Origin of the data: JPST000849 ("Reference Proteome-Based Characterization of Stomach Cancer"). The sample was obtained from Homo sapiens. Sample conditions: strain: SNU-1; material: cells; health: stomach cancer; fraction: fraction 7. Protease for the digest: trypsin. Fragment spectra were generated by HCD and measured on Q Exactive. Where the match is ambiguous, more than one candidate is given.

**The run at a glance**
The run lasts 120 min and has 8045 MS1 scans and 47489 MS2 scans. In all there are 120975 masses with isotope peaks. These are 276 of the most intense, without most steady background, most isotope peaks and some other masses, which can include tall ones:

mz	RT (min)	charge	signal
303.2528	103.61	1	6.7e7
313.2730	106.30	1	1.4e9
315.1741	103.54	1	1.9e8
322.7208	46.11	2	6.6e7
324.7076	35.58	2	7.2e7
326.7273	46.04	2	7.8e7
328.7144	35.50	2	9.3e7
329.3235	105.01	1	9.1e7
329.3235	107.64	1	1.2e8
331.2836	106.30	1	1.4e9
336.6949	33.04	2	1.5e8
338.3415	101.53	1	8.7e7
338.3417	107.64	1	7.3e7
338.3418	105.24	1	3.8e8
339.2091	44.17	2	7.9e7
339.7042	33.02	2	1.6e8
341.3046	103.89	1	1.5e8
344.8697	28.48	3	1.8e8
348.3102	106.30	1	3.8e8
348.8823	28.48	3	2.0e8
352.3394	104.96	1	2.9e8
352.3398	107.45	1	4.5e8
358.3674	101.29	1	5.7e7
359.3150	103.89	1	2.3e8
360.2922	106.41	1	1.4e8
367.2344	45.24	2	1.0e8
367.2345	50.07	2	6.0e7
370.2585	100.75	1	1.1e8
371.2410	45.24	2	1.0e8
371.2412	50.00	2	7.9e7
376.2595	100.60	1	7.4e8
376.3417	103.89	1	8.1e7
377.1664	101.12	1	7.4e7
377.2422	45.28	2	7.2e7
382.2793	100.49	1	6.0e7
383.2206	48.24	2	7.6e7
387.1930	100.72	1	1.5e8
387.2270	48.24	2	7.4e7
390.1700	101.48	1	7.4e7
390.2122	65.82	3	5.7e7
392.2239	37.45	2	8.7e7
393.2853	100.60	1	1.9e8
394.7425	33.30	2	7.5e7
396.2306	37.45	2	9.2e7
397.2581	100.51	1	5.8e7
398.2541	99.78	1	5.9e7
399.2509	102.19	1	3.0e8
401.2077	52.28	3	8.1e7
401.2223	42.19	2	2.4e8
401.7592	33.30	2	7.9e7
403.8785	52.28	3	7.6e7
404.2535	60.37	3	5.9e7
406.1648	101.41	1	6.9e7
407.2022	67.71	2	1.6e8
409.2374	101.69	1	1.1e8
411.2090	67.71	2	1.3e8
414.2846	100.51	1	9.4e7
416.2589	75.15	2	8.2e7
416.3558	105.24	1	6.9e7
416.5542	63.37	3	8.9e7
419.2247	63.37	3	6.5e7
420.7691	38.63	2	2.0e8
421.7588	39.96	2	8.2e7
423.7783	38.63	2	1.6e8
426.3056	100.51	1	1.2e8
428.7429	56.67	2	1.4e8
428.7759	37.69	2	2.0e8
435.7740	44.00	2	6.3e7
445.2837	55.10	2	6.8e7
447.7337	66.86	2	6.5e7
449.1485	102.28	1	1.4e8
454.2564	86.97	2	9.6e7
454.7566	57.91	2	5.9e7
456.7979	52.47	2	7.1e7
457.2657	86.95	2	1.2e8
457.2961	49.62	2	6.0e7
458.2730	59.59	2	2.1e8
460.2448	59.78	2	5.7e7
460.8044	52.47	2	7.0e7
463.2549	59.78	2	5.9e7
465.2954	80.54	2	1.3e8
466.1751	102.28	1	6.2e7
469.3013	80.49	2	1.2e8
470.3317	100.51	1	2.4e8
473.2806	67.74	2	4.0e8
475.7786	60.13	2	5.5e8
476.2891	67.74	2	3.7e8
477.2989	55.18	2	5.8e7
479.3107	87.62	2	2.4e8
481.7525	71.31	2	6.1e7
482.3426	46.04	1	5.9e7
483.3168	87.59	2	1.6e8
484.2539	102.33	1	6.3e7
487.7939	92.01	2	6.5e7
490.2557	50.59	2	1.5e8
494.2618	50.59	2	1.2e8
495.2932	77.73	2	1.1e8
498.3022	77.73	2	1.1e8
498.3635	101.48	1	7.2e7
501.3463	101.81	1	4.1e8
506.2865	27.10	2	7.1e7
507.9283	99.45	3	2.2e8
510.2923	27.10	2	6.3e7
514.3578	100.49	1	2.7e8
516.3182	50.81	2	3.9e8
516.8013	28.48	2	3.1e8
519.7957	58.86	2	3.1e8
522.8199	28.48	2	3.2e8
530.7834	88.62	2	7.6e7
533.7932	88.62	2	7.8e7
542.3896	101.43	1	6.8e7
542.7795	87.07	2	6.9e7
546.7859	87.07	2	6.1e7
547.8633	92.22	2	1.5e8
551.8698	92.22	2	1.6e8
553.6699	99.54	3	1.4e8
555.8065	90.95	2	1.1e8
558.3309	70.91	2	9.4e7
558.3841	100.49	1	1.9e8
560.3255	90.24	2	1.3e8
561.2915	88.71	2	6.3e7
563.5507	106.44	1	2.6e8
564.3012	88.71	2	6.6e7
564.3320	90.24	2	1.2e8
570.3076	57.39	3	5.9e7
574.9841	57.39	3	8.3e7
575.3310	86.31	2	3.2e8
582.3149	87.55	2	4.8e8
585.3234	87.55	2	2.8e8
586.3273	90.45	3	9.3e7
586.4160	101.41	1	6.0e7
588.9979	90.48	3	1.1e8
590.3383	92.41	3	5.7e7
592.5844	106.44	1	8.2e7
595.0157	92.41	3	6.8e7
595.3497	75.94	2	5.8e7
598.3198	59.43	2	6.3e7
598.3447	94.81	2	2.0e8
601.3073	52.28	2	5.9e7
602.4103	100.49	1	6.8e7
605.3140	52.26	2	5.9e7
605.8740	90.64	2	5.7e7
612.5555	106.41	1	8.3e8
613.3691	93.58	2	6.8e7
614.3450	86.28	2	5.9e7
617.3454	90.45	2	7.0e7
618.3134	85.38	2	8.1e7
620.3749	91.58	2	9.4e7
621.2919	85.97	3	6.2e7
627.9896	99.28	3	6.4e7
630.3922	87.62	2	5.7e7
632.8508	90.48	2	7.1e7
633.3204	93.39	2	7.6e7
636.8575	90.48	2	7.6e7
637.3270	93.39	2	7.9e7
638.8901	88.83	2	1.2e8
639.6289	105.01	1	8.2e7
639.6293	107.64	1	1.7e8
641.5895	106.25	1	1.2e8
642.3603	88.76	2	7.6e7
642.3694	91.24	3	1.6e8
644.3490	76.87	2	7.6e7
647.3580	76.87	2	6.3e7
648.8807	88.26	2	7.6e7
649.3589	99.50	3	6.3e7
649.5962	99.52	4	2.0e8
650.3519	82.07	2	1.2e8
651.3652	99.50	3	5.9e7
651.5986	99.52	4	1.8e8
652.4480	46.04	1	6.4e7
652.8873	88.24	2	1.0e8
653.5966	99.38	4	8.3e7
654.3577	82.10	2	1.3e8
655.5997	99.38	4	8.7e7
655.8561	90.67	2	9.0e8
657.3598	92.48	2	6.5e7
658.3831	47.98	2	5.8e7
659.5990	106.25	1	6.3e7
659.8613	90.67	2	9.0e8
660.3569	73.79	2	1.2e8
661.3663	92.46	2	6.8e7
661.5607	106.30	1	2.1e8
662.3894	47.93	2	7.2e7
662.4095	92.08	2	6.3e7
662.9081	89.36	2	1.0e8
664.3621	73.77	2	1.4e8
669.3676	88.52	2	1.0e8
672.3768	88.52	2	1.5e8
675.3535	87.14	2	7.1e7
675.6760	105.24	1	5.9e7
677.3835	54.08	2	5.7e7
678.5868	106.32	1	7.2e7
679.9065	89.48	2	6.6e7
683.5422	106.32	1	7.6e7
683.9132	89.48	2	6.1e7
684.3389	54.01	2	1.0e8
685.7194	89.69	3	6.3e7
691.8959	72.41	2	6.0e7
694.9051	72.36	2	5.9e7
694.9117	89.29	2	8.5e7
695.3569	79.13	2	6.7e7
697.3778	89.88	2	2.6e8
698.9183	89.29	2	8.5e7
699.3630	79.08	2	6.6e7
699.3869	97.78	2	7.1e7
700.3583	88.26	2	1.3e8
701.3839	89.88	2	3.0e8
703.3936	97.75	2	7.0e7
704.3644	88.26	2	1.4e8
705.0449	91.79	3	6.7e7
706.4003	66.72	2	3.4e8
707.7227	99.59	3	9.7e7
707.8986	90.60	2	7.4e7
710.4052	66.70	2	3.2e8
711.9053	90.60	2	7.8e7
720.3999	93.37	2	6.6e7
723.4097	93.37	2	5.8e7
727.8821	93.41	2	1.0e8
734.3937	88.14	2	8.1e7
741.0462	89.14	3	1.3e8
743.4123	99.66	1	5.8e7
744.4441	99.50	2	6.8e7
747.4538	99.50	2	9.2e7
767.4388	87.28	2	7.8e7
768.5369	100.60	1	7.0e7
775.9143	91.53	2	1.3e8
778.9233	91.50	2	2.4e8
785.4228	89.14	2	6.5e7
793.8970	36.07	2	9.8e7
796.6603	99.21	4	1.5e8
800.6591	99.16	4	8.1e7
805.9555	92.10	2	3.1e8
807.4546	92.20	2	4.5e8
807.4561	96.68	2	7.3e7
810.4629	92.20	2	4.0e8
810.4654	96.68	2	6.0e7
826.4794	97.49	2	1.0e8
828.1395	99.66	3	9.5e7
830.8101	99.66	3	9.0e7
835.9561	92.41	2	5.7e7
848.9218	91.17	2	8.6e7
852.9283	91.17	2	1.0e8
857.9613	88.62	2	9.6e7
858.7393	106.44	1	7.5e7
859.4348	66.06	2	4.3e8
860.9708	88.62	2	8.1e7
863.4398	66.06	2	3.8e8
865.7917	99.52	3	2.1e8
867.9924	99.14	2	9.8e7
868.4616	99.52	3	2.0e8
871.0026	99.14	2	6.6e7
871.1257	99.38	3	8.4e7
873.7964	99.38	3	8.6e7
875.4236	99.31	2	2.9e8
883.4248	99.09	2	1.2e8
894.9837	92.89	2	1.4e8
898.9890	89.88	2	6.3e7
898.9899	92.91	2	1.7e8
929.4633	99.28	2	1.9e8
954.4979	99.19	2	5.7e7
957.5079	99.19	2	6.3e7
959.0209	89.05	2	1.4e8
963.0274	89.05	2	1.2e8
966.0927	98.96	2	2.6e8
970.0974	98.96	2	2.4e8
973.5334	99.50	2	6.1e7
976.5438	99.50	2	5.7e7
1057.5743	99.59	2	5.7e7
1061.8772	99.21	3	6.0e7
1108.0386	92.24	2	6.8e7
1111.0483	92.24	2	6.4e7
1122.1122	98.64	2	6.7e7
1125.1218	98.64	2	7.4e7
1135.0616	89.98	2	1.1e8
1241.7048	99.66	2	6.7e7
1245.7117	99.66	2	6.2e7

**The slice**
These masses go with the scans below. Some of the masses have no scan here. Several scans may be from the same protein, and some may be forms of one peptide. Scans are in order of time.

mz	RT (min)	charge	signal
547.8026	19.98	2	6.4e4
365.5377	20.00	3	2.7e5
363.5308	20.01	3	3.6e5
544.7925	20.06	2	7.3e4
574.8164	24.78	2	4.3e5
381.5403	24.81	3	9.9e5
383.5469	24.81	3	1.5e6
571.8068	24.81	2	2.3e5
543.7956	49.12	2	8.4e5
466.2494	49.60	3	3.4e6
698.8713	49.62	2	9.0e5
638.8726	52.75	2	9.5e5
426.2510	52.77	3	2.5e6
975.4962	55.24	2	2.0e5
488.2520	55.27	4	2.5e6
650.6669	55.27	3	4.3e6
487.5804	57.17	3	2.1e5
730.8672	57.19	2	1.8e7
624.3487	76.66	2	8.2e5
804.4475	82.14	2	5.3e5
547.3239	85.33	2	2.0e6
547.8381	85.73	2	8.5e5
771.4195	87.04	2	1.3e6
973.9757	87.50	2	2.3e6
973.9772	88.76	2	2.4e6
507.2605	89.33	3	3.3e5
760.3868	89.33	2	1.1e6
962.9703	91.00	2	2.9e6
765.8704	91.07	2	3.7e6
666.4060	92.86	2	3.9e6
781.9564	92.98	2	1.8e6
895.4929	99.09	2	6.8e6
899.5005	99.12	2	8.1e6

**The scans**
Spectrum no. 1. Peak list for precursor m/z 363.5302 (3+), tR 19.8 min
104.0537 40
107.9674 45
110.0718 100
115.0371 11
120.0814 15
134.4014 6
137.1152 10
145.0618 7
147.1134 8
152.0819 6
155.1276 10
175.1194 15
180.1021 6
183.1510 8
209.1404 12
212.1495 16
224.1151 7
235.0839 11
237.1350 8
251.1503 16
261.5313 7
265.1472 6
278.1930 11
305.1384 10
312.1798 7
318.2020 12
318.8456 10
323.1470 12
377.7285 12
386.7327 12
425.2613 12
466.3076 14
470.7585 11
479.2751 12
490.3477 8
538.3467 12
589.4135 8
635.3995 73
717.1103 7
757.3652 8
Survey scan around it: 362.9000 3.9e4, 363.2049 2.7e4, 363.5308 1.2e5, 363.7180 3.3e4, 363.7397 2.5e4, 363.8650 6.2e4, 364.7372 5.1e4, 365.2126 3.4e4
Assignments: 110.0718 (Imm-H) | 635.3995 (y5) | 104.0537 (Imm-M) | 251.1503 (internal LH) | 175.1194 (y1) | 538.3467 (y4) | 318.2020 (y5^2+) | 425.2613 (y3) | 386.7327 (y6^2+) | 323.1470 (internal ANH) | 479.2751 (y8^2+) | 470.7585 (y8-NH3^2+) | 312.1798 (y2)
Proposed sequence: MANHPLLHR [very strong, 99%]

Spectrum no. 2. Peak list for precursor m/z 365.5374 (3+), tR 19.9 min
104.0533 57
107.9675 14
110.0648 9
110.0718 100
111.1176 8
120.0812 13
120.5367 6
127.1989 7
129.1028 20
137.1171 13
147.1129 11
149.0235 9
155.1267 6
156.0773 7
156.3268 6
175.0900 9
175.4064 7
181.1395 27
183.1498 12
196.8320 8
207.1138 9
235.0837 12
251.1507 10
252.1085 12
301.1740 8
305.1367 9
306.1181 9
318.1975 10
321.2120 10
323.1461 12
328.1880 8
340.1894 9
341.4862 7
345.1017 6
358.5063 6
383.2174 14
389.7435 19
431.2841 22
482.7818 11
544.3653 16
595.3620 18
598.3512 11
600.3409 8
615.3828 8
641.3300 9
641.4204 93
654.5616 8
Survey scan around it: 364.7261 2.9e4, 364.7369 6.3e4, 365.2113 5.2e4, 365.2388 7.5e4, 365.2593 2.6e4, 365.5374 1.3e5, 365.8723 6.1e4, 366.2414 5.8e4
Against scan 1, the neutral mass is about 6.02 Da heavier. Shifted by that mass: that scan's y1 to 181.1395, y2 to 318.1975, y3 to 431.2841, y4 to 544.3653, y5 to 641.4204.
Assignments: 110.0718 (Imm-H) | 641.4204 (y5) | 104.0533 (Imm-M) | 181.1395 (y1) | 431.2841 (y3) | 389.7435 (y6^2+) | 544.3653 (y4) | 252.1085 (internal NH) | 323.1461 (internal ANH) | 321.2120 (y5^2+) | 318.1975 (y2) | 251.1507 (internal LH) | 175.0900 (a2) | 301.1740 (y2-NH3)
Proposed sequence: MANHPLLHR[Label:13C(6)] [very strong, 99%]

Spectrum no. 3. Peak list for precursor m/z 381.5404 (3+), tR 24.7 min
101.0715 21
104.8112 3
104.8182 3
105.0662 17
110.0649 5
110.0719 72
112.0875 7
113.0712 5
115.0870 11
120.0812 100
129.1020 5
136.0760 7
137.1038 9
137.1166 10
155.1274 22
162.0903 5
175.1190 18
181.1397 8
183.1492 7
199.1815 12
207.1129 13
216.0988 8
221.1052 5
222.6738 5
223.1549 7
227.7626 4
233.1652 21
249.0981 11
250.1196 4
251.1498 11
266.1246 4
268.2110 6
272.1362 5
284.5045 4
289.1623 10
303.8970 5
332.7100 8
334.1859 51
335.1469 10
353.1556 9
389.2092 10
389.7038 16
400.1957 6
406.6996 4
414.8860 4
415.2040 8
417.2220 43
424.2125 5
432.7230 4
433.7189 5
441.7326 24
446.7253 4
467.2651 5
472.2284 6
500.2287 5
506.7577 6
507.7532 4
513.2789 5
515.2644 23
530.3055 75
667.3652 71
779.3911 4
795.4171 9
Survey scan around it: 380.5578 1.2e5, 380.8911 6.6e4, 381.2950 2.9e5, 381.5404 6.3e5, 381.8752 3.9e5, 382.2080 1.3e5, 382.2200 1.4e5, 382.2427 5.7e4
Assignments: 120.0812 (Imm-F) | 530.3055 (y4) | 110.0719 (Imm-H) | 667.3652 (y5) | 334.1859 (y5^2+) | 417.2220 (y3) | 441.7326 (y7^2+) | 515.2644 (y8^2+) | 101.0715 (Imm-Q) | 233.1652 (a2) | 175.1190 (y1) | 389.7038 (y6-NH3^2+) | 251.1498 (internal HL) | 335.1469 (internal SQH-H2O) | 289.1623 (y2) | 795.4171 (y6) | 353.1556 (internal SQH) | 216.0988 (internal SQ) | 223.1549 (internal HL-CO) | 112.0875 (Imm-R-NH3) | 506.7577 (y8-NH3^2+) | 400.1957 (y3-NH3) | 500.2287 (internal FSQH) | 272.1362 (y2-NH3) | 513.2789 (y4-NH3) | 432.7230 (y7-H2O^2+) | 266.1246 (internal QH)
Proposed sequence: IFSQHLQNR [very strong, 99%]

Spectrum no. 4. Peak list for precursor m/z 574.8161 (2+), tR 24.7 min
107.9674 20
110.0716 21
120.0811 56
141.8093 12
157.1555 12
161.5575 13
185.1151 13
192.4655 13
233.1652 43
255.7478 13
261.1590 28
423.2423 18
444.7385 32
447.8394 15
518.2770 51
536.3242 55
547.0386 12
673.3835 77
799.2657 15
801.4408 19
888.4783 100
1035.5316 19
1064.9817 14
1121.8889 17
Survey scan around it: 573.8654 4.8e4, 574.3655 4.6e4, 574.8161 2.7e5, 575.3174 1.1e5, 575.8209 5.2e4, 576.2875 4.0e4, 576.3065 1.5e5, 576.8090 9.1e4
Relative to scan 3, the neutral mass is about 6.02 Da heavier. Moved by the same mass, divided by the ion's charge: scan 3's y3 to 423.2423, y4 to 536.3242, y5 to 673.3835, y6 to 801.4408, y7^2+ to 444.7385.
Assignments: 888.4783 (y7) | 673.3835 (y5) | 120.0811 (Imm-F) | 536.3242 (y4) | 518.2770 (y8^2+) | 233.1652 (a2) | 444.7385 (y7^2+) | 261.1590 (b2) | 110.0716 (Imm-H) | 1035.5316 (y8) | 801.4408 (y6) | 423.2423 (y3)
Proposed sequence: IFSQHLQNR[Label:13C(6)] [very strong, 99%]

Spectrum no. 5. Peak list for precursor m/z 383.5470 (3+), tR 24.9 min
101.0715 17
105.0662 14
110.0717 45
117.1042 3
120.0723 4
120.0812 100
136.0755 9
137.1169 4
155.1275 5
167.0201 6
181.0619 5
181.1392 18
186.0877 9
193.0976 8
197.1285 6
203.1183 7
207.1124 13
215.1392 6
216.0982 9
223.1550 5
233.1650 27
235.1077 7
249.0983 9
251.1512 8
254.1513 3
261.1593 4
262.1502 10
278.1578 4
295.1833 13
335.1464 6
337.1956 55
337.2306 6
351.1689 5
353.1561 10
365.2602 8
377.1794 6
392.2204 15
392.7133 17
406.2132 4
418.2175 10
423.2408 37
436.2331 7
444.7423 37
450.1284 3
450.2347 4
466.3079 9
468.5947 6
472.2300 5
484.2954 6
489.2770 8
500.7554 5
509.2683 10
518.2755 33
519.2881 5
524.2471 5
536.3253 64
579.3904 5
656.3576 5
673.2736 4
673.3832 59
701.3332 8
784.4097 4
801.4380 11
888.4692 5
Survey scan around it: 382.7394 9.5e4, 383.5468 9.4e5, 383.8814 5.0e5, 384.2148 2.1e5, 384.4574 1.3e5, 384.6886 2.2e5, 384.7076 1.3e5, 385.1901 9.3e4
Same neutral mass as scan 4, in a different charge state and at about the same time. The peaks in common include that scan's b2, y3, y4, y5, y6, y7, y7^2+ and y8^2+.
Assignments: 120.0812 (Imm-F) | 536.3253 (y4) | 673.3832 (y5) | 337.1956 (y5^2+) | 110.0717 (Imm-H) | 423.2408 (y3) | 444.7423 (y7^2+) | 518.2755 (y8^2+) | 233.1650 (a2) | 181.1392 (y1) | 101.0715 (Imm-Q) | 392.7133 (y6-NH3^2+) | 295.1833 (y2) | 207.1124 (internal FS-CO) | 801.4380 (y6) | 509.2683 (y8-H2O^2+) | 353.1561 (internal SQH) | 216.0982 (internal SQ) | 251.1512 (internal HL) | 235.1077 (internal FS) | 335.1464 (internal SQH-H2O) | 223.1550 (internal HL-CO) | 656.3576 (y5-NH3) | 888.4692 (y7) | 261.1593 (b2) | 278.1578 (y2-NH3) | 784.4097 (y6-NH3) | 406.2132 (y3-NH3)
Proposed sequence: IFSQHLQNR[Label:13C(6)] [very strong, 99%]

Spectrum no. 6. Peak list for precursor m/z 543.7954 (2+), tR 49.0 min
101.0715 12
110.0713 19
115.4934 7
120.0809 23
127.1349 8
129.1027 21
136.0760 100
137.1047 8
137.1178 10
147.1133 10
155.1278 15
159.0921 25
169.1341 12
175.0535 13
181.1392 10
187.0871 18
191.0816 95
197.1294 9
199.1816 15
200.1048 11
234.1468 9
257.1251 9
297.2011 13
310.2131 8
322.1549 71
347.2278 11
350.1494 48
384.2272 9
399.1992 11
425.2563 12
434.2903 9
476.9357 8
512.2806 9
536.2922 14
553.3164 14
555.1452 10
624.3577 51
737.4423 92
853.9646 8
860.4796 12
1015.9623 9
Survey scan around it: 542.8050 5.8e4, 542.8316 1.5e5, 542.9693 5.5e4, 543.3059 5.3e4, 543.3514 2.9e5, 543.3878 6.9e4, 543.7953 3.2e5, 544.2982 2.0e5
Assignments: 136.0760 (Imm-Y) | 737.4423 (y7) | 322.1549 (a2) | 624.3577 (y6) | 350.1494 (b2) | 159.0921 (Imm-W) | 155.1278 (y1) | 536.2922 (y5-NH3) | 553.3164 (y5) | 297.2011 (y3) | 101.0715 (Imm-Q) | 425.2563 (y4) | 399.1992 (internal AQQA) | 200.1048 (internal AQ) | 137.1178 (y1-H2O) | 257.1251 (internal QQ)
Proposed sequence: YWLAQQAAK[Label:13C(6)15N(2)] [very strong, 99%]

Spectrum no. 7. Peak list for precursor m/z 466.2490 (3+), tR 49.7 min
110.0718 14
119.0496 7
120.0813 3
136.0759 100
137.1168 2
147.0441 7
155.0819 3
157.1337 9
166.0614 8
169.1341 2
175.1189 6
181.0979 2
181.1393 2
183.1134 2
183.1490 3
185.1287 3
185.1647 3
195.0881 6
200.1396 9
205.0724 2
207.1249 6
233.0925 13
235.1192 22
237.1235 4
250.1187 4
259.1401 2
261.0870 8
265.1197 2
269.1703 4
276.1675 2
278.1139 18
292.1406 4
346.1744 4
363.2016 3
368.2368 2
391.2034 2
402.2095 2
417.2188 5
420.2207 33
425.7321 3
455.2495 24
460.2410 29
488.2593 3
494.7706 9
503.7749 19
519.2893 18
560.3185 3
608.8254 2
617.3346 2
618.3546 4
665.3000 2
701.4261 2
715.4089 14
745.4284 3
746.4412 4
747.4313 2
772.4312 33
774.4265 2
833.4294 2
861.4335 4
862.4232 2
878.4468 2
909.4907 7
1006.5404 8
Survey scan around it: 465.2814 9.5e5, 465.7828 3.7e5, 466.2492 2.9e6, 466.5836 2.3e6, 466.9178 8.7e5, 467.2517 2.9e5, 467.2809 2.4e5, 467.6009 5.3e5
Assignments: 136.0759 (Imm-Y) | 772.4312 (y8) | 420.2207 (y4) | 460.2410 (prec-H2O^3+) | 455.2495 (y9^2+) | 235.1192 (internal PH) | 503.7749 (y10^2+) | 519.2893 (y5) | 278.1139 (b2) | 110.0718 (Imm-H) | 715.4089 (y7) | 494.7706 (y10-H2O^2+) | 261.0870 (b2-NH3) | 1006.5404 (y10) | 909.4907 (y9) | 175.1189 (y1) | 207.1249 (internal PH-CO) | 195.0881 (internal HG) | 250.1187 (a2) | 861.4335 (b8-NH3) | 346.1744 (y3-NH3) | 618.3546 (y6) | 292.1406 (internal PHG) | 155.0819 (internal GP) | 363.2016 (y3) | 560.3185 (y11^2+) | 488.2593 (internal PHGPV) | 665.3000 (b6-NH3) | 617.3346 (y12^2+) | 878.4468 (b8) | 276.1675 (y2) | 391.2034 (b3) | 259.1401 (y2-NH3) | 608.8254 (y12-NH3^2+) | 402.2095 (y4-H2O)
Proposed sequence: YNIPHGPVVGSTR [very strong, 99%]

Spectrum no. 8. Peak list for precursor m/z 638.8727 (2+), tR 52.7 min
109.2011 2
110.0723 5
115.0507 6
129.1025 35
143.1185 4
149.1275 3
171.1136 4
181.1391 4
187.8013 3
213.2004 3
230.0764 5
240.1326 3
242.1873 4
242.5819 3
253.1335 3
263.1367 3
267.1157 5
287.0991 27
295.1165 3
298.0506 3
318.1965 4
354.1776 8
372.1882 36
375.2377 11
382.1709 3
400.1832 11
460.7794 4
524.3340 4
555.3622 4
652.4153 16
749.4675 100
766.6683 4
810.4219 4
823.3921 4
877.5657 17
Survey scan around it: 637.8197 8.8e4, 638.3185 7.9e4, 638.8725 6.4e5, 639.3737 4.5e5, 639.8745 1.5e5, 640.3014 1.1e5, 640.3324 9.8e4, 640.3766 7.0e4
Assignments: 749.4675 (y7) | 372.1882 (a5) | 287.0991 (b4) | 877.5657 (y8) | 652.4153 (y6) | 400.1832 (b5) | 375.2377 (y7^2+) | 115.0507 (b2) | 230.0764 (b3) | 242.1873 (internal IK) | 143.1185 (internal GI-CO) | 555.3622 (y5) | 524.3340 (y10^2+) | 318.1965 (y6-NH3^2+) | 171.1136 (internal GI) | 382.1709 (b5-H2O)
Proposed sequence: GGDGIKPPPIIGR [very strong, 99%]

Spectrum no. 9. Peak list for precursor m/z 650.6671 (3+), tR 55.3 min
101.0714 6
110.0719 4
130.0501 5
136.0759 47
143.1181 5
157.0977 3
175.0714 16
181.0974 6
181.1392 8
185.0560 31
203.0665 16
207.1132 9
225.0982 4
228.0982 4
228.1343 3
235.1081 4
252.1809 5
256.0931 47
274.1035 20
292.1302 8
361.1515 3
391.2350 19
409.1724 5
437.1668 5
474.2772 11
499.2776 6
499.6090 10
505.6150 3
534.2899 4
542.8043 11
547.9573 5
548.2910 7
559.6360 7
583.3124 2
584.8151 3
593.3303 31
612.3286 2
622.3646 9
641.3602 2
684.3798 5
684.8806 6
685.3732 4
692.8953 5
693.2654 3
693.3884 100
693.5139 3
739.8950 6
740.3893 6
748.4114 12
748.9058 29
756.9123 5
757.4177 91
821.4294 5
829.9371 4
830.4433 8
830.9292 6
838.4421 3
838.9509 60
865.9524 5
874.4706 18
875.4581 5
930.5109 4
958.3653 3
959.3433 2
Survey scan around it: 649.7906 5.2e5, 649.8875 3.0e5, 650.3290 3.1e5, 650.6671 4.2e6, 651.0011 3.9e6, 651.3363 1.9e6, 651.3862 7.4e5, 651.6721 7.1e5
Assignments: 693.3884 (y12^2+) | 757.4177 (y13^2+) | 838.9509 (y14^2+) | 256.0931 (b3-H2O) | 136.0759 (Imm-Y) | 185.0560 (b2-H2O) | 593.3303 (y10^2+) | 748.9058 (y13-NH3^2+) | 274.1035 (b3) | 874.4706 (y15^2+) | 203.0665 (b2) | 175.0714 (a2) | 748.4114 (y13-H2O^2+) | 542.8043 (y9^2+) | 474.2772 (y8^2+) | 622.3646 (y6) | 207.1132 (internal AY-CO) | 830.4433 (y14-NH3^2+) | 292.1302 (internal YQ) | 181.1392 (y1) | 559.6360 (y14^3+) | 684.8806 (y12-NH3^2+) | 101.0714 (Imm-Q) | 865.9524 (y15-NH3^2+) | 437.1668 (b4) | 409.1724 (a4) | 684.3798 (y12-H2O^2+) | 235.1081 (internal AY) | 534.2899 (y9-NH3^2+) | 829.9371 (y14-H2O^2+) | 110.0719 (Imm-H) | 584.8151 (y10-NH3^2+) | 583.3124 (y15^3+) | 641.3602 (y11-NH3^2+) | 612.3286 (y16^3+)
Proposed sequence: DSAYQSITHYR[Label:13C(6)]PVSASR[Label:13C(6)] [very strong, 99%]

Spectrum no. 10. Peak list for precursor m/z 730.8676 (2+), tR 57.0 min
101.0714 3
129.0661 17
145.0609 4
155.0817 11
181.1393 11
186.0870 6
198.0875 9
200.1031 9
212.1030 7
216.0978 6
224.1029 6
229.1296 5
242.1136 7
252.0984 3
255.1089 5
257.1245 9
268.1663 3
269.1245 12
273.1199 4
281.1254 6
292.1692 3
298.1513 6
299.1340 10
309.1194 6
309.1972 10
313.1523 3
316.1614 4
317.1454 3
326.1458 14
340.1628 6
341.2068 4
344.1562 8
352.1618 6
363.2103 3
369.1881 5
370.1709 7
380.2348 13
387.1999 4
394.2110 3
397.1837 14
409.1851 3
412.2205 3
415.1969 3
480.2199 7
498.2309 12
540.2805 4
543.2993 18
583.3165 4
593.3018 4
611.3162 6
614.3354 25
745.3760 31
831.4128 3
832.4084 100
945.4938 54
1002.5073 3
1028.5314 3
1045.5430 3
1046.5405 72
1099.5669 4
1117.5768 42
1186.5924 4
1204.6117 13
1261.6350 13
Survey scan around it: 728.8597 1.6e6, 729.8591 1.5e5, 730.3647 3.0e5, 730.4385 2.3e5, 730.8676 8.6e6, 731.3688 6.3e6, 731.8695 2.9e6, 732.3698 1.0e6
Assignments: 832.4084 (y8) | 1046.5405 (y10) | 945.4938 (y9) | 1117.5768 (y11) | 745.3760 (y7) | 614.3354 (y6) | 543.2993 (y5) | 129.0661 (b2) | 397.1837 (b6-H2O) | 326.1458 (b5-H2O) | 1204.6117 (y12) | 1261.6350 (y13) | 380.2348 (y4) | 498.2309 (b7-H2O) | 181.1393 (y1) | 309.1972 (y3) | 198.0875 (internal AGS-H2O) | 257.1245 (b4) | 200.1031 (b3) | 344.1562 (b5) | 611.3162 (b8-H2O) | 186.0870 (internal GAG) | 216.0978 (internal AGS) | 229.1296 (a4) | 1099.5669 (y11-H2O) | 273.1199 (internal GAGS) | 145.0609 (internal GS) | 316.1614 (a5) | 387.1999 (a6) | 1186.5924 (y12-H2O) | 363.2103 (y4-NH3) | 101.0714 (a2) | 415.1969 (b6) | 1028.5314 (y10-H2O) | 292.1692 (y3-NH3) | 317.1454 (internal GSAT)
Proposed sequence: AGAGSATLSMAYAGAR[Label:13C(6)] [very strong, 99%]

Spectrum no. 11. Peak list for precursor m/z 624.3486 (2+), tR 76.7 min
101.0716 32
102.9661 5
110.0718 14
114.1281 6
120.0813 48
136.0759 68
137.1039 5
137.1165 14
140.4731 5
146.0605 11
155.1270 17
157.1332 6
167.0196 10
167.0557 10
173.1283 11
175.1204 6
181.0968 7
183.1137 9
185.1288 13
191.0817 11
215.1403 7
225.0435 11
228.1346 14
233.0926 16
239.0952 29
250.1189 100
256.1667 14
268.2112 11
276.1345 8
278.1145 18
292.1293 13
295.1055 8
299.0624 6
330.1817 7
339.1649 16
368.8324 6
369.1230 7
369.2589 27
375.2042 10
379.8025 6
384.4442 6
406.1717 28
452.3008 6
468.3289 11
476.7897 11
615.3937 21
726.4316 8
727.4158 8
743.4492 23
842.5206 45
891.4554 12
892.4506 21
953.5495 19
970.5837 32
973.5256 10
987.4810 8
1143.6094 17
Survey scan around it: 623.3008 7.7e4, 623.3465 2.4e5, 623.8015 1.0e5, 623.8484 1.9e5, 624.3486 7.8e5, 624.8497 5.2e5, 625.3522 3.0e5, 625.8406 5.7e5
Assignments: 250.1189 (a2) | 136.0759 (Imm-Y) | 120.0813 (Imm-F) | 842.5206 (y7) | 101.0716 (Imm-Q) | 970.5837 (y8) | 406.1717 (b3) | 369.2589 (y3) | 743.4492 (y6) | 615.3937 (y5) | 953.5495 (y8-NH3) | 278.1145 (b2) | 155.1270 (y1) | 228.1346 (internal QV) | 137.1165 (y1-H2O) | 292.1293 (internal YQ) | 268.2112 (y2) | 476.7897 (y8-H2O^2+) | 468.3289 (y4) | 375.2042 (internal VQF) | 276.1345 (internal QF) | 726.4316 (y6-NH3) | 215.1403 (internal TL)
Proposed sequence: NYQVQFVTLK[Label:13C(6)15N(2)] [very strong, 99%]

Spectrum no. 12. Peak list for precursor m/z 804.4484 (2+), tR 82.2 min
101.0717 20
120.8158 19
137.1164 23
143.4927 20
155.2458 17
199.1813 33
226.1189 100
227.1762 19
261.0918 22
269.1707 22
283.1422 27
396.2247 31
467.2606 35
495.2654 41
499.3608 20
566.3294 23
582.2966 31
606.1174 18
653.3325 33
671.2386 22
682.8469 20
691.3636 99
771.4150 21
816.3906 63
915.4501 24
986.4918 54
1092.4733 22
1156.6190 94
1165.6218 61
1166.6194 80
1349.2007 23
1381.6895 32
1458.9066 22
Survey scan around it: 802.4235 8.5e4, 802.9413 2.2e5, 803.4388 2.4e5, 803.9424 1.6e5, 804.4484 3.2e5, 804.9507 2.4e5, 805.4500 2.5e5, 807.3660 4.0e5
Assignments: 226.1189 (internal PQ) | 691.3636 (y13^2+) | 1156.6190 (y11) | 816.3906 (y7) | 986.4918 (y9) | 495.2654 (y4) | 467.2606 (internal PQGLA) | 199.1813 (a2) | 653.3325 (y6) | 396.2247 (internal LPQG) | 582.2966 (y5) | 283.1422 (internal PQG) | 915.4501 (y8) | 137.1164 (y1-H2O) | 566.3294 (internal PQGLAV) | 269.1707 (y2) | 682.8469 (y13-NH3^2+) | 101.0717 (Imm-Q) | 227.1762 (b2)
Proposed sequence: LLPQGLAVYASPENK[Label:13C(6)15N(2)] [very strong, 99%]

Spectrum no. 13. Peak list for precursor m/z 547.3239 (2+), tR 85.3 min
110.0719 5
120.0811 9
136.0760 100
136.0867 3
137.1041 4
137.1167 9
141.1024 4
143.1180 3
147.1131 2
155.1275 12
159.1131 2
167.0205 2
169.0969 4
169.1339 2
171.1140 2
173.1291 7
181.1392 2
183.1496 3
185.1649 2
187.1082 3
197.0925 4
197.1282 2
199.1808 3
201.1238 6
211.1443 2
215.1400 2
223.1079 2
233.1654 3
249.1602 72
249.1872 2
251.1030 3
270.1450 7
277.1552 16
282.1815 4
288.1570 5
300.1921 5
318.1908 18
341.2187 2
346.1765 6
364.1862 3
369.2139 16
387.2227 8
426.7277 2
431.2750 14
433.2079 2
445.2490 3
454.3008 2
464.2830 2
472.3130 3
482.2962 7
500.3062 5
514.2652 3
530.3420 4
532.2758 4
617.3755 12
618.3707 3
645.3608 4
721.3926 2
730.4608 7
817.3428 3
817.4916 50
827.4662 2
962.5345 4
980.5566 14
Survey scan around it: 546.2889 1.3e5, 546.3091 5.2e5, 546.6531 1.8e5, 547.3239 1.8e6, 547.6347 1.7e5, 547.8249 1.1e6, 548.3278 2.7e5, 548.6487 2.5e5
Assignments: 136.0760 (Imm-Y) | 249.1602 (a2) | 817.4916 (y7) | 318.1908 (y2) | 277.1552 (b2) | 431.2750 (y3) | 980.5566 (y8) | 617.3755 (y5) | 155.1275 (y1) | 137.1167 (y1-H2O) | 387.2227 (internal SLSV) | 270.1450 (internal SLS-H2O) | 173.1291 (internal SL-CO) | 730.4608 (y6) | 201.1238 (internal SL) | 346.1765 (b3-H2O) | 300.1921 (internal LSV) | 288.1570 (internal SLS) | 169.0969 (internal SV-H2O) | 282.1815 (internal LSV-H2O) | 645.3608 (b6-H2O) | 530.3420 (y4) | 364.1862 (b3) | 187.1082 (internal SV) | 251.1030 (internal YS) | 159.1131 (internal SV-CO) | 223.1079 (internal YS-CO)
Proposed sequence: LYSLSVLYK[Label:13C(6)15N(2)] [very strong, 99%]

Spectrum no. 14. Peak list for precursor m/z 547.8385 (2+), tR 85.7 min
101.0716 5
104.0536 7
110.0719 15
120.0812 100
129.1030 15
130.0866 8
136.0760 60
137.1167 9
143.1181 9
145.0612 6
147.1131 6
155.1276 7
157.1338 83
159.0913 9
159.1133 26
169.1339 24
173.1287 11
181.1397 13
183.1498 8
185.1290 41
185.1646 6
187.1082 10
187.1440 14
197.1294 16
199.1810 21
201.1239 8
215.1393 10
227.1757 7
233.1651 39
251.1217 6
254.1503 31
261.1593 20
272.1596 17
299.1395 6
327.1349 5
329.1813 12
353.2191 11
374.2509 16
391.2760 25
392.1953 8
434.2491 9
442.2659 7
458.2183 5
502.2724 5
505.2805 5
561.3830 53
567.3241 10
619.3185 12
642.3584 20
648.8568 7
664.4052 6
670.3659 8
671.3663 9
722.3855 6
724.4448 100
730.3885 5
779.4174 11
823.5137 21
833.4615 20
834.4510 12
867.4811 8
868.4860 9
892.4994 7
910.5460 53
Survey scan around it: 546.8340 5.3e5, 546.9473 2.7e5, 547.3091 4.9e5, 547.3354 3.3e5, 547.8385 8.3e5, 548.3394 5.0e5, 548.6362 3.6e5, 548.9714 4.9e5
Assignments: 724.4448 (y6) | 157.1338 (a2) | 136.0760 (Imm-Y) | 910.5460 (y8) | 561.3830 (y5) | 185.1290 (b2) | 254.1503 (b3-H2O) | 159.1133 (internal SV-CO) | 391.2760 (y3) | 823.5137 (y7) | 272.1596 (b3) | 374.2509 (y3-NH3) | 181.1397 (y1) | 173.1287 (internal LS-CO) | 353.2191 (b4-H2O) | 187.1082 (internal SV) | 201.1239 (internal LS)
Proposed sequence: ALSVYGLPIR[Label:13C(6)] [very strong, 99%]

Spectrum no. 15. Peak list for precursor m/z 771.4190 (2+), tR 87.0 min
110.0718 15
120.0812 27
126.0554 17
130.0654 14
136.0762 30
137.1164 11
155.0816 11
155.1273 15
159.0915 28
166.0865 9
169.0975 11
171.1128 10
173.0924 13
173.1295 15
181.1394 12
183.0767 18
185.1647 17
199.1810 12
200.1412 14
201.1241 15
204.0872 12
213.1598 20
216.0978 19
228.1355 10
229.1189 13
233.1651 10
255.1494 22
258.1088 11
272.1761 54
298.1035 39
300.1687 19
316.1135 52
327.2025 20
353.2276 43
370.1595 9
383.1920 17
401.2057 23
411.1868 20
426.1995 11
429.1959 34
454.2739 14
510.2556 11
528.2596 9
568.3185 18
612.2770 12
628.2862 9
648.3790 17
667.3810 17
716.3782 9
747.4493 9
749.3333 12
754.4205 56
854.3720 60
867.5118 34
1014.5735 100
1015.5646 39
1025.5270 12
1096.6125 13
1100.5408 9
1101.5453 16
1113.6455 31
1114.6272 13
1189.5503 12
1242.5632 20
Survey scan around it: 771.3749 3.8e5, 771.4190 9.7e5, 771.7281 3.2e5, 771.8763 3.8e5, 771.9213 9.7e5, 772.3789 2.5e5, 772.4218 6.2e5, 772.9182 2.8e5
Assignments: 1014.5735 (y9) | 754.4205 (y7) | 316.1135 (b3) | 353.2276 (y3) | 298.1035 (b3-H2O) | 867.5118 (y8) | 429.1959 (b4) | 1113.6455 (y10) | 120.0812 (Imm-F) | 401.2057 (a4) | 213.1598 (internal LV) | 411.1868 (b4-H2O) | 216.0978 (internal NT) | 568.3185 (y5) | 183.0767 (b2-H2O) | 185.1647 (internal LV-CO) | 667.3810 (y6) | 173.1295 (internal IS-CO) | 155.1273 (y1) | 201.1241 (internal IS) | 454.2739 (y4) | 229.1189 (internal DL) | 1096.6125 (y10-NH3) | 173.0924 (a2) | 510.2556 (b5-H2O) | 137.1164 (y1-H2O) | 528.2596 (b5)
Proposed sequence: EADLVFISVNTPTK[Label:13C(6)15N(2)] [very strong, 99%]

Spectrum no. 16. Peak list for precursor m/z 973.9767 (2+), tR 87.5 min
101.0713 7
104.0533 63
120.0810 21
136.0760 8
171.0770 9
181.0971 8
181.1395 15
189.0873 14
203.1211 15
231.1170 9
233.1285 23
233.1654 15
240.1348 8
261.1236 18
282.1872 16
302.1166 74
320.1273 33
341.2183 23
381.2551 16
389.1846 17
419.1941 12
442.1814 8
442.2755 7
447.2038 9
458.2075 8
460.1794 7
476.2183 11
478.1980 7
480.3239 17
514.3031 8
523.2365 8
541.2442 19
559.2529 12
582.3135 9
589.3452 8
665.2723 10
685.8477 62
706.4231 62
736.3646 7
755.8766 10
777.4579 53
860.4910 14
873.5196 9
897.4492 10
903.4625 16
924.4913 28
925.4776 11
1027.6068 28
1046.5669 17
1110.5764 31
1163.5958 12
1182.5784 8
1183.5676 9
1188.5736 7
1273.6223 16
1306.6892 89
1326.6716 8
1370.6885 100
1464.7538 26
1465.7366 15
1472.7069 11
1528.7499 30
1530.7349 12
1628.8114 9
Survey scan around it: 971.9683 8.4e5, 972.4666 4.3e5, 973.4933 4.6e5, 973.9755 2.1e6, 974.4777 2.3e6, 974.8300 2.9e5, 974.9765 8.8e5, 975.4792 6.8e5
Assignments: 1370.6885 (y11) | 1306.6892 (y11-CH4SO) | 302.1166 (b3-H2O) | 104.0533 (Imm-M) | 685.8477 (y11^2+) | 706.4231 (y6) | 777.4579 (y7) | 320.1273 (b3) | 1110.5764 (y9) | 1528.7499 (y13) | 924.4913 (y8) | 1464.7538 (y13-CH4SO) | 233.1285 (internal PY-CO) | 261.1236 (internal PY) | 389.1846 (internal TMVG) | 1046.5669 (y9-CH4SO) | 480.3239 (y4) | 381.2551 (y3) | 282.1872 (y2) | 203.1211 (internal MV-CO) | 181.1395 (y1) | 189.0873 (b2) | 860.4910 (y8-CH4SO) | 419.1941 (b4) | 559.2529 (b6-H2O) | 476.2183 (b5) | 665.2723 (internal PYWM[Oxidation]A) | 755.8766 (y13-H2O^2+) | 231.1170 (internal MV) | 447.2038 (internal PYW) | 171.0770 (b2-H2O) | 136.0760 (Imm-Y) | 458.2075 (b5-H2O) | 736.3646 (y12^2+)
Proposed sequence: STMVGTPYWM[Oxidation]APEVVTR[Label:13C(6)] [very strong, 99%]

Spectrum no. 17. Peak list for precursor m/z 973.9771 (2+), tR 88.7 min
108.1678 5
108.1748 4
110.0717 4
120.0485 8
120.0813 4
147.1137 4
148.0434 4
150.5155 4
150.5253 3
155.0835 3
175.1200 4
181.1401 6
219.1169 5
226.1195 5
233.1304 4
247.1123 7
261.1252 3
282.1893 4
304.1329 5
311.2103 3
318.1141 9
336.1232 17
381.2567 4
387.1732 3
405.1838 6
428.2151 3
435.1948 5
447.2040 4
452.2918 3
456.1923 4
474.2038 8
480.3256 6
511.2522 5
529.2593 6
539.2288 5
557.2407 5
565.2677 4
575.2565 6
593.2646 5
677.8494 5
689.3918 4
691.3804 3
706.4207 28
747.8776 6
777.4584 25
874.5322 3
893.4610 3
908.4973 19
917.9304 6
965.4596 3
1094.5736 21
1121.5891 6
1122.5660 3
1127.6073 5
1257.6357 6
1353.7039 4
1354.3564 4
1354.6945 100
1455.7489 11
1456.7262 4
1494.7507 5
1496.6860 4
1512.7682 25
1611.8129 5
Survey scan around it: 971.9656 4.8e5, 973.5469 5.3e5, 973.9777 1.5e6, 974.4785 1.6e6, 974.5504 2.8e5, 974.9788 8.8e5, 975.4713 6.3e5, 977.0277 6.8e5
The same precursor as scan 16. A modification may sit on another residue here, which would move the fragments between the two sites. Recurring here: that scan's y1, y2, y3, y4, y6 and y7.
Assignments: 1354.6945 (y11) | 706.4207 (y6) | 1512.7682 (y13) | 777.4584 (y7) | 1094.5736 (y9) | 908.4973 (y8) | 336.1232 (b3) | 1455.7489 (y12) | 318.1141 (b3-H2O) | 474.2038 (b5-H2O) | 247.1123 (internal M[Oxidation]V) | 1257.6357 (y10) | 405.1838 (internal TM[Oxidation]VG) | 529.2593 (b6-CH4SO) | 575.2565 (b6-H2O) | 480.3256 (y4) | 181.1401 (y1) | 747.8776 (y13-H2O^2+) | 219.1169 (internal M[Oxidation]V-CO) | 593.2646 (b6) | 435.1948 (b4) | 677.8494 (y11^2+) | 1611.8129 (y14) | 304.1329 (internal M[Oxidation]VG) | 1494.7507 (y13-H2O) | 381.2567 (y3) | 233.1304 (internal PY-CO) | 565.2677 (a6) | 282.1893 (y2) | 447.2040 (internal PYW) | 689.3918 (y6-NH3) | 965.4596 (prec-NH3^2+) | 428.2151 (b5-CH4SO) | 261.1252 (internal PY)
Proposed sequence: STM[Oxidation]VGTPYWMAPEVVTR[Label:13C(6)] [very strong, 99%]

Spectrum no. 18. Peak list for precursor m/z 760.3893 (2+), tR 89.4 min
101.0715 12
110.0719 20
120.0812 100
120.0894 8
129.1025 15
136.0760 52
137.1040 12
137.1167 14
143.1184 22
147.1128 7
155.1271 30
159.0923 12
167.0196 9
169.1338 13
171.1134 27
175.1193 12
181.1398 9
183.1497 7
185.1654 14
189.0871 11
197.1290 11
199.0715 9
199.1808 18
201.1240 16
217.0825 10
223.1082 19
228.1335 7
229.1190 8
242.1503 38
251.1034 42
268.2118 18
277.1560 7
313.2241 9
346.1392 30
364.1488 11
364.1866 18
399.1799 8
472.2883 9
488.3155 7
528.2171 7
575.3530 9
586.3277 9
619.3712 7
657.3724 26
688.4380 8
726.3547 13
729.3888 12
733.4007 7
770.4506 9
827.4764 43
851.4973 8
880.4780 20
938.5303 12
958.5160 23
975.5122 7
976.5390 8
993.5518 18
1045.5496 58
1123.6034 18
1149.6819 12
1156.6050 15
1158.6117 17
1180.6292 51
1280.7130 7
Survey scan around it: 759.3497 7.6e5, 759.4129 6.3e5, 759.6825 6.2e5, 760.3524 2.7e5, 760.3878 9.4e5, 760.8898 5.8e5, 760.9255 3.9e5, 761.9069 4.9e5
Assignments: 120.0812 (Imm-F) | 136.0760 (Imm-Y) | 155.1271 (y1) | 346.1392 (b3-H2O) | 880.4780 (y7) | 110.0719 (Imm-H) | 993.5518 (y8) | 268.2118 (y2) | 1156.6050 (y9) | 137.1167 (y1-H2O) | 364.1488 (b3) | 189.0871 (a2) | 217.0825 (b2) | 199.0715 (b2-H2O) | 976.5390 (y8-NH3) | 399.1799 (internal FNH) | 733.4007 (y6) | 619.3712 (y5)
Proposed sequence: DTFYIFNHVDIK[Label:13C(6)15N(2)] [very strong, 99%]

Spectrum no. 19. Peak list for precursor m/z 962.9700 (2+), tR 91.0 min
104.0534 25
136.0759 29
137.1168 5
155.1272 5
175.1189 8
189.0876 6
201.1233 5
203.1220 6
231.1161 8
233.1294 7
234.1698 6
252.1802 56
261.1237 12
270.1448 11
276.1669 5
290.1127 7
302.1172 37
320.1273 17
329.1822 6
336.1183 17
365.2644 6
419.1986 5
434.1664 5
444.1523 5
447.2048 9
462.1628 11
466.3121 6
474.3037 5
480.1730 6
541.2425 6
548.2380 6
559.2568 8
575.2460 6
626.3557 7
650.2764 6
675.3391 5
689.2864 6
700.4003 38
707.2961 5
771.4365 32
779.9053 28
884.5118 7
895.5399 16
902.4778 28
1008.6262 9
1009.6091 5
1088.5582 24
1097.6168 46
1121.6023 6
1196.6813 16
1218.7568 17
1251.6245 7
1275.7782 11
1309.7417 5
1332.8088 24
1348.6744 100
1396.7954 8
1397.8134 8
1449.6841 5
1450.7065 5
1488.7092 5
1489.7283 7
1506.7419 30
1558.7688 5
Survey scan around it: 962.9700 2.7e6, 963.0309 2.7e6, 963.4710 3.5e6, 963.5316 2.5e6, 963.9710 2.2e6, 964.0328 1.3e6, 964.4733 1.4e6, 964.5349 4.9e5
Against scan 16, the neutral mass is about 22.01 Da lighter. Shared peaks include scan 16's b2, b3 and b4. Moved by the same mass: scan 16's y8 to 902.4778, y9 to 1088.5582, y11 to 1348.6744, y13 to 1506.7419.
Assignments: 1348.6744 (y11) | 700.4003 (y6) | 302.1172 (b3-H2O) | 771.4365 (y7) | 1506.7419 (y13) | 136.0759 (Imm-Y) | 902.4778 (y8) | 104.0534 (Imm-M) | 1088.5582 (y9) | 320.1273 (b3) | 261.1237 (internal PY) | 447.2048 (internal PYW) | 559.2568 (b6-H2O) | 231.1161 (internal MV) | 175.1189 (y1) | 1251.6245 (y10) | 233.1294 (internal PY-CO) | 1489.7283 (y13-NH3) | 203.1220 (internal MV-CO) | 189.0876 (b2) | 419.1986 (b4) | 474.3037 (y4) | 276.1669 (y2) | 201.1233 (internal VT)
Proposed sequence: STMVGTPYWMAPEVVTR [very strong, 99%]

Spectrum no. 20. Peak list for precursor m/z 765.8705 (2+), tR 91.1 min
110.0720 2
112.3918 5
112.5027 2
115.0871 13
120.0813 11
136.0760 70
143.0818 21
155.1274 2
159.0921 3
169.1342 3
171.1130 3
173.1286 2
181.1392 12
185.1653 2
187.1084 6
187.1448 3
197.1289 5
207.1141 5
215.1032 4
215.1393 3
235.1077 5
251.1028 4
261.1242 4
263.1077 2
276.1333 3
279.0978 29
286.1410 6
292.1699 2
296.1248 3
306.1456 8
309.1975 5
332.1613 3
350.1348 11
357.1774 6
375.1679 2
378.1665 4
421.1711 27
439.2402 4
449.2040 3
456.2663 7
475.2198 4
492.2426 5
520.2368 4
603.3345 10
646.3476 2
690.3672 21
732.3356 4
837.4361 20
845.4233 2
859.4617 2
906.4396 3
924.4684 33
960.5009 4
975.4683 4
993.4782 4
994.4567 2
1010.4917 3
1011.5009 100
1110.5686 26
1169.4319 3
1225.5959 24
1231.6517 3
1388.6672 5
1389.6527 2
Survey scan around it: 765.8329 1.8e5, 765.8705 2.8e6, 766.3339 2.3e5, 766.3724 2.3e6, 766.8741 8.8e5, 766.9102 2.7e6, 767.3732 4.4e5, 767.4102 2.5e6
Assignments: 1011.5009 (y8) | 136.0760 (Imm-Y) | 924.4684 (y7) | 279.0978 (internal YD) | 421.1711 (b4) | 1110.5686 (y9) | 1225.5959 (y10) | 690.3672 (y5) | 143.0818 (b2) | 837.4361 (y6) | 115.0871 (a2) | 181.1392 (y1) | 120.0813 (Imm-F) | 350.1348 (internal AYD) | 603.3345 (y4) | 306.1456 (b3) | 456.2663 (y3) | 187.1084 (internal VS) | 207.1141 (internal AY-CO) | 1388.6672 (y11) | 235.1077 (internal AY) | 492.2426 (a5) | 309.1975 (y2) | 251.1028 (internal YD-CO) | 378.1665 (internal YDV) | 520.2368 (b5) | 215.1032 (internal DV) | 439.2402 (y3-NH3) | 449.2040 (internal AYDV) | 276.1333 (internal FQ) | 292.1699 (y2-NH3)
Proposed sequence: AAYDVSSFSFFQR[Label:13C(6)] [very strong, 99%]

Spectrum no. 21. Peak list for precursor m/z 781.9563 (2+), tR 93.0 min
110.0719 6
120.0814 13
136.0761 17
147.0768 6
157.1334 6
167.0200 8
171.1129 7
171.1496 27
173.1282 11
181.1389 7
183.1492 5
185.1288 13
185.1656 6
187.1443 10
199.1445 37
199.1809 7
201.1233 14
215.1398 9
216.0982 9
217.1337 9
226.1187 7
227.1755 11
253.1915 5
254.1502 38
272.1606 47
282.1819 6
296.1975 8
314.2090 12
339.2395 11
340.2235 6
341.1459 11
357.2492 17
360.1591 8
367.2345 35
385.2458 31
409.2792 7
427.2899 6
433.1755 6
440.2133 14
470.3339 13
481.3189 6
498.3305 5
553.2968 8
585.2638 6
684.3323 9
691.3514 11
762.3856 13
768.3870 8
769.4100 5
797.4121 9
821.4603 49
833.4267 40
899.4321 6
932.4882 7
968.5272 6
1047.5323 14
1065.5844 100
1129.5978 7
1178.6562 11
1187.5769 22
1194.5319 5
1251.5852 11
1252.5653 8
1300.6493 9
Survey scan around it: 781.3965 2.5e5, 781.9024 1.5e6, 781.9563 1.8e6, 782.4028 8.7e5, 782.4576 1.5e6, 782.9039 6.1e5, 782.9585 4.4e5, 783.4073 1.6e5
Assignments: 1065.5844 (y9) | 821.4603 (y7) | 272.1606 (b3) | 254.1502 (b3-H2O) | 367.2345 (b4-H2O) | 385.2458 (b4) | 357.2492 (a4) | 440.2133 (internal PQDV) | 120.0814 (Imm-F) | 470.3339 (a5) | 185.1288 (b2) | 314.2090 (internal SLL) | 341.1459 (internal PQD) | 1178.6562 (y10) | 684.3323 (internal PFPQDV) | 296.1975 (internal SLL-H2O) | 553.2968 (internal PQDVI) | 157.1334 (a2) | 481.3189 (y4) | 968.5272 (y8) | 585.2638 (internal PFPQD) | 498.3305 (b5)
Proposed sequence: LASLLPFPQDVINK[Label:13C(6)15N(2)] [very strong, 99%]

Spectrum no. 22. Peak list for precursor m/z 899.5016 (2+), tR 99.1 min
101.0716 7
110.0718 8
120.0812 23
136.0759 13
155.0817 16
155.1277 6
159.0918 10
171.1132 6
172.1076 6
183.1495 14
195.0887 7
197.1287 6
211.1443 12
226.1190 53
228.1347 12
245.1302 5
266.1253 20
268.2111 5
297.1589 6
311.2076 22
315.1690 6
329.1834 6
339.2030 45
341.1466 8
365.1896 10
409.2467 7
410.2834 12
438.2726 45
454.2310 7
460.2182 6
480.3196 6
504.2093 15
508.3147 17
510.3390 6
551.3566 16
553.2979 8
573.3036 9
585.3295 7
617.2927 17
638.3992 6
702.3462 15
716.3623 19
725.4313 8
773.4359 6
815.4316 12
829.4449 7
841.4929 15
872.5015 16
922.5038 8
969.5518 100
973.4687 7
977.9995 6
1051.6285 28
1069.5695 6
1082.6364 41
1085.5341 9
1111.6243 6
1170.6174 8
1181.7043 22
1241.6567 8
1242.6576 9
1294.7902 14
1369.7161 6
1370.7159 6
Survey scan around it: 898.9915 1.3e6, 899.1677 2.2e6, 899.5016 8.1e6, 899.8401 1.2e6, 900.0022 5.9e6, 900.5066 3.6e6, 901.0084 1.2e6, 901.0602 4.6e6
Assignments: 969.5518 (y9) | 226.1190 (internal PGA) | 438.2726 (internal PGALV) | 339.2030 (internal PGAL) | 1082.6364 (y10) | 120.0812 (Imm-F) | 1181.7043 (y11) | 716.3623 (b7) | 617.2927 (b6) | 551.3566 (internal PGALVI) | 872.5015 (y8) | 504.2093 (b5) | 1294.7902 (y12) | 136.0759 (Imm-Y) | 573.3036 (internal PFSGAL) | 725.4313 (y7) | 341.1466 (internal DPGA) | 829.4449 (b8) | 460.2182 (internal PFSGA) | 155.1277 (y1) | 510.3390 (y4) | 638.3992 (y6) | 329.1834 (internal SGAL) | 268.2111 (y2)
Proposed sequence: YDPGALVIPFSGALELK[Label:13C(6)15N(2)] [very strong, 99%]

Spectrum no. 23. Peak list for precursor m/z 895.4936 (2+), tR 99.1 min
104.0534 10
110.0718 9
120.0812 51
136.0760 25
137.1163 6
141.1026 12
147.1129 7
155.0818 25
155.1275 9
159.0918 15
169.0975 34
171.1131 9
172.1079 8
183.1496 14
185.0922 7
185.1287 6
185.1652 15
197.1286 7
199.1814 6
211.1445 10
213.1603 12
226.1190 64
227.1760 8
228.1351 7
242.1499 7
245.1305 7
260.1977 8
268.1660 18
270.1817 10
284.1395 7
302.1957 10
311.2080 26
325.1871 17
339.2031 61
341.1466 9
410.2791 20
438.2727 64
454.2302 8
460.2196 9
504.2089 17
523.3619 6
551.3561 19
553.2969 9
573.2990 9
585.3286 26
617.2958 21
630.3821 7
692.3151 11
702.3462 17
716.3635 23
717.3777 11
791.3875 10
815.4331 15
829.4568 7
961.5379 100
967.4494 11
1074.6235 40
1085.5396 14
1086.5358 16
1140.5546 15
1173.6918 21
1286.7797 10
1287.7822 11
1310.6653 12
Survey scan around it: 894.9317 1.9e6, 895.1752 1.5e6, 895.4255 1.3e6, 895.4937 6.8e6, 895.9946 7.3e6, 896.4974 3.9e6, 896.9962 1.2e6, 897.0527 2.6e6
Compared with scan 22, this peptide measures about 8.02 Da lighter. Shared peaks include scan 22's b5, b6, b7 and b8. Shifted by that mass: that scan's y1 to 147.1129, y2 to 260.1977, y6 to 630.3821, y9 to 961.5379, y10 to 1074.6235.
Assignments: 961.5379 (y9) | 438.2727 (internal PGALV) | 226.1190 (internal PGA) | 339.2031 (internal PGAL) | 120.0812 (Imm-F) | 1074.6235 (y10) | 136.0760 (Imm-Y) | 716.3635 (b7) | 617.2958 (b6) | 1173.6918 (y11) | 551.3561 (internal PGALVI) | 504.2089 (b5) | 1287.7822 (y12 iso1) | 1286.7797 (y12) | 341.1466 (internal DPGA) | 460.2196 (internal PFSGA) | 260.1977 (y2) | 147.1129 (y1) | 242.1499 (internal GAL) | 829.4568 (b8) | 630.3821 (y6)
Proposed sequence: YDPGALVIPFSGALELK [strong, 90%]

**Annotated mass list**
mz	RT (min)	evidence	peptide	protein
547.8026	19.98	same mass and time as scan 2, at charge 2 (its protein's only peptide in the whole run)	MANHPLLHR[Label:13C(6)]	SMARCAD1 (rests on one peptide)
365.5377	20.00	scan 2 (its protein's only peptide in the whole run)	MANHPLLHR[Label:13C(6)]	SMARCAD1 (rests on one peptide)
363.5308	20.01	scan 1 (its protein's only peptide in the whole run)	MANHPLLHR	SMARCAD1 (rests on one peptide)
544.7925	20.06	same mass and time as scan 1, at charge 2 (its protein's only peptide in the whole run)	MANHPLLHR	SMARCAD1 (rests on one peptide)
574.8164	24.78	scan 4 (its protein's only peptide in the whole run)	IFSQHLQNR[Label:13C(6)]	PITRM1 (rests on one peptide)
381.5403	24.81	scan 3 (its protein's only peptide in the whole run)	IFSQHLQNR	PITRM1 (rests on one peptide)
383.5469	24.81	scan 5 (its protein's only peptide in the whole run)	IFSQHLQNR[Label:13C(6)]	PITRM1 (rests on one peptide)
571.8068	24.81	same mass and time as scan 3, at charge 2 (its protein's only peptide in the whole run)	IFSQHLQNR	PITRM1 (rests on one peptide)
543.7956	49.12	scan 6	YWLAQQAAK[Label:13C(6)15N(2)]	MRPL9
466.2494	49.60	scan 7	YNIPHGPVVGSTR	EMD
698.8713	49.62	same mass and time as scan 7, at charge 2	YNIPHGPVVGSTR	EMD
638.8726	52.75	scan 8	GGDGIKPPPIIGR	OLA1
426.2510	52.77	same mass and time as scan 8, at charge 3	GGDGIKPPPIIGR	OLA1
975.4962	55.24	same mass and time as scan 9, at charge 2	DSAYQSITHYR[Label:13C(6)]PVSASR[Label:13C(6)]	EMD
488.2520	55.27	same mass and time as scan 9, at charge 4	DSAYQSITHYR[Label:13C(6)]PVSASR[Label:13C(6)]	EMD
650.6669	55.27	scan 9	DSAYQSITHYR[Label:13C(6)]PVSASR[Label:13C(6)]	EMD
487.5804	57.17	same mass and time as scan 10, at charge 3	AGAGSATLSMAYAGAR[Label:13C(6)]	MDH2
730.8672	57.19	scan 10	AGAGSATLSMAYAGAR[Label:13C(6)]	MDH2
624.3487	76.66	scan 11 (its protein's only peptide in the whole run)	NYQVQFVTLK[Label:13C(6)15N(2)]	GTF3C4 (rests on one peptide)
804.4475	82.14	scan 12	LLPQGLAVYASPENK[Label:13C(6)15N(2)]	MRPL9
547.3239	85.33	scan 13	LYSLSVLYK[Label:13C(6)15N(2)]	YKT6
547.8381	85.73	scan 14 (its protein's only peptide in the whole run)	ALSVYGLPIR[Label:13C(6)]	RIOX1 (rests on one peptide)
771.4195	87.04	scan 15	EADLVFISVNTPTK[Label:13C(6)15N(2)]	UGDH
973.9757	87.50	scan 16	STMVGTPYWM[Oxidation]APEVVTR[Label:13C(6)]	PAK2 (or a close relative)
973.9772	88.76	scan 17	STM[Oxidation]VGTPYWMAPEVVTR[Label:13C(6)]	PAK2 (or a close relative)
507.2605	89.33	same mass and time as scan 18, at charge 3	DTFYIFNHVDIK[Label:13C(6)15N(2)]	TM9SF2
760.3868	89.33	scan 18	DTFYIFNHVDIK[Label:13C(6)15N(2)]	TM9SF2
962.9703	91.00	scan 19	STMVGTPYWMAPEVVTR	PAK2 (or a close relative)
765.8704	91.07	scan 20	AAYDVSSFSFFQR[Label:13C(6)]	YKT6
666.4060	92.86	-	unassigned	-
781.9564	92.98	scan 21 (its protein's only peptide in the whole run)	LASLLPFPQDVINK[Label:13C(6)15N(2)]	AHR (rests on one peptide)
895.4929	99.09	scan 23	YDPGALVIPFSGALELK	OLA1
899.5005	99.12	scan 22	YDPGALVIPFSGALELK[Label:13C(6)15N(2)]	OLA1

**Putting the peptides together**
- Scans 6 and 12: 2 peptides of Large ribosomal subunit protein bL9m (MRPL9, Q9BYD2). These scans cover residues 123-137 and 250-258 of its 267 residues.
- Scans 7 and 9: 2 peptides of Emerin (EMD, P50402). These scans cover residues 19-31 and 158-174 of its 254 residues.
- Scans 8, 22 and 23: 2 peptides of Obg-like ATPase 1 (OLA1, Q9NTK5). These scans cover residues 6-18 and 254-270 of its 396 residues.
- Scans 13 and 20: 2 peptides of Synaptobrevin homolog YKT6 (YKT6, O15498). These scans cover residues 3-11 and 21-33 of its 198 residues.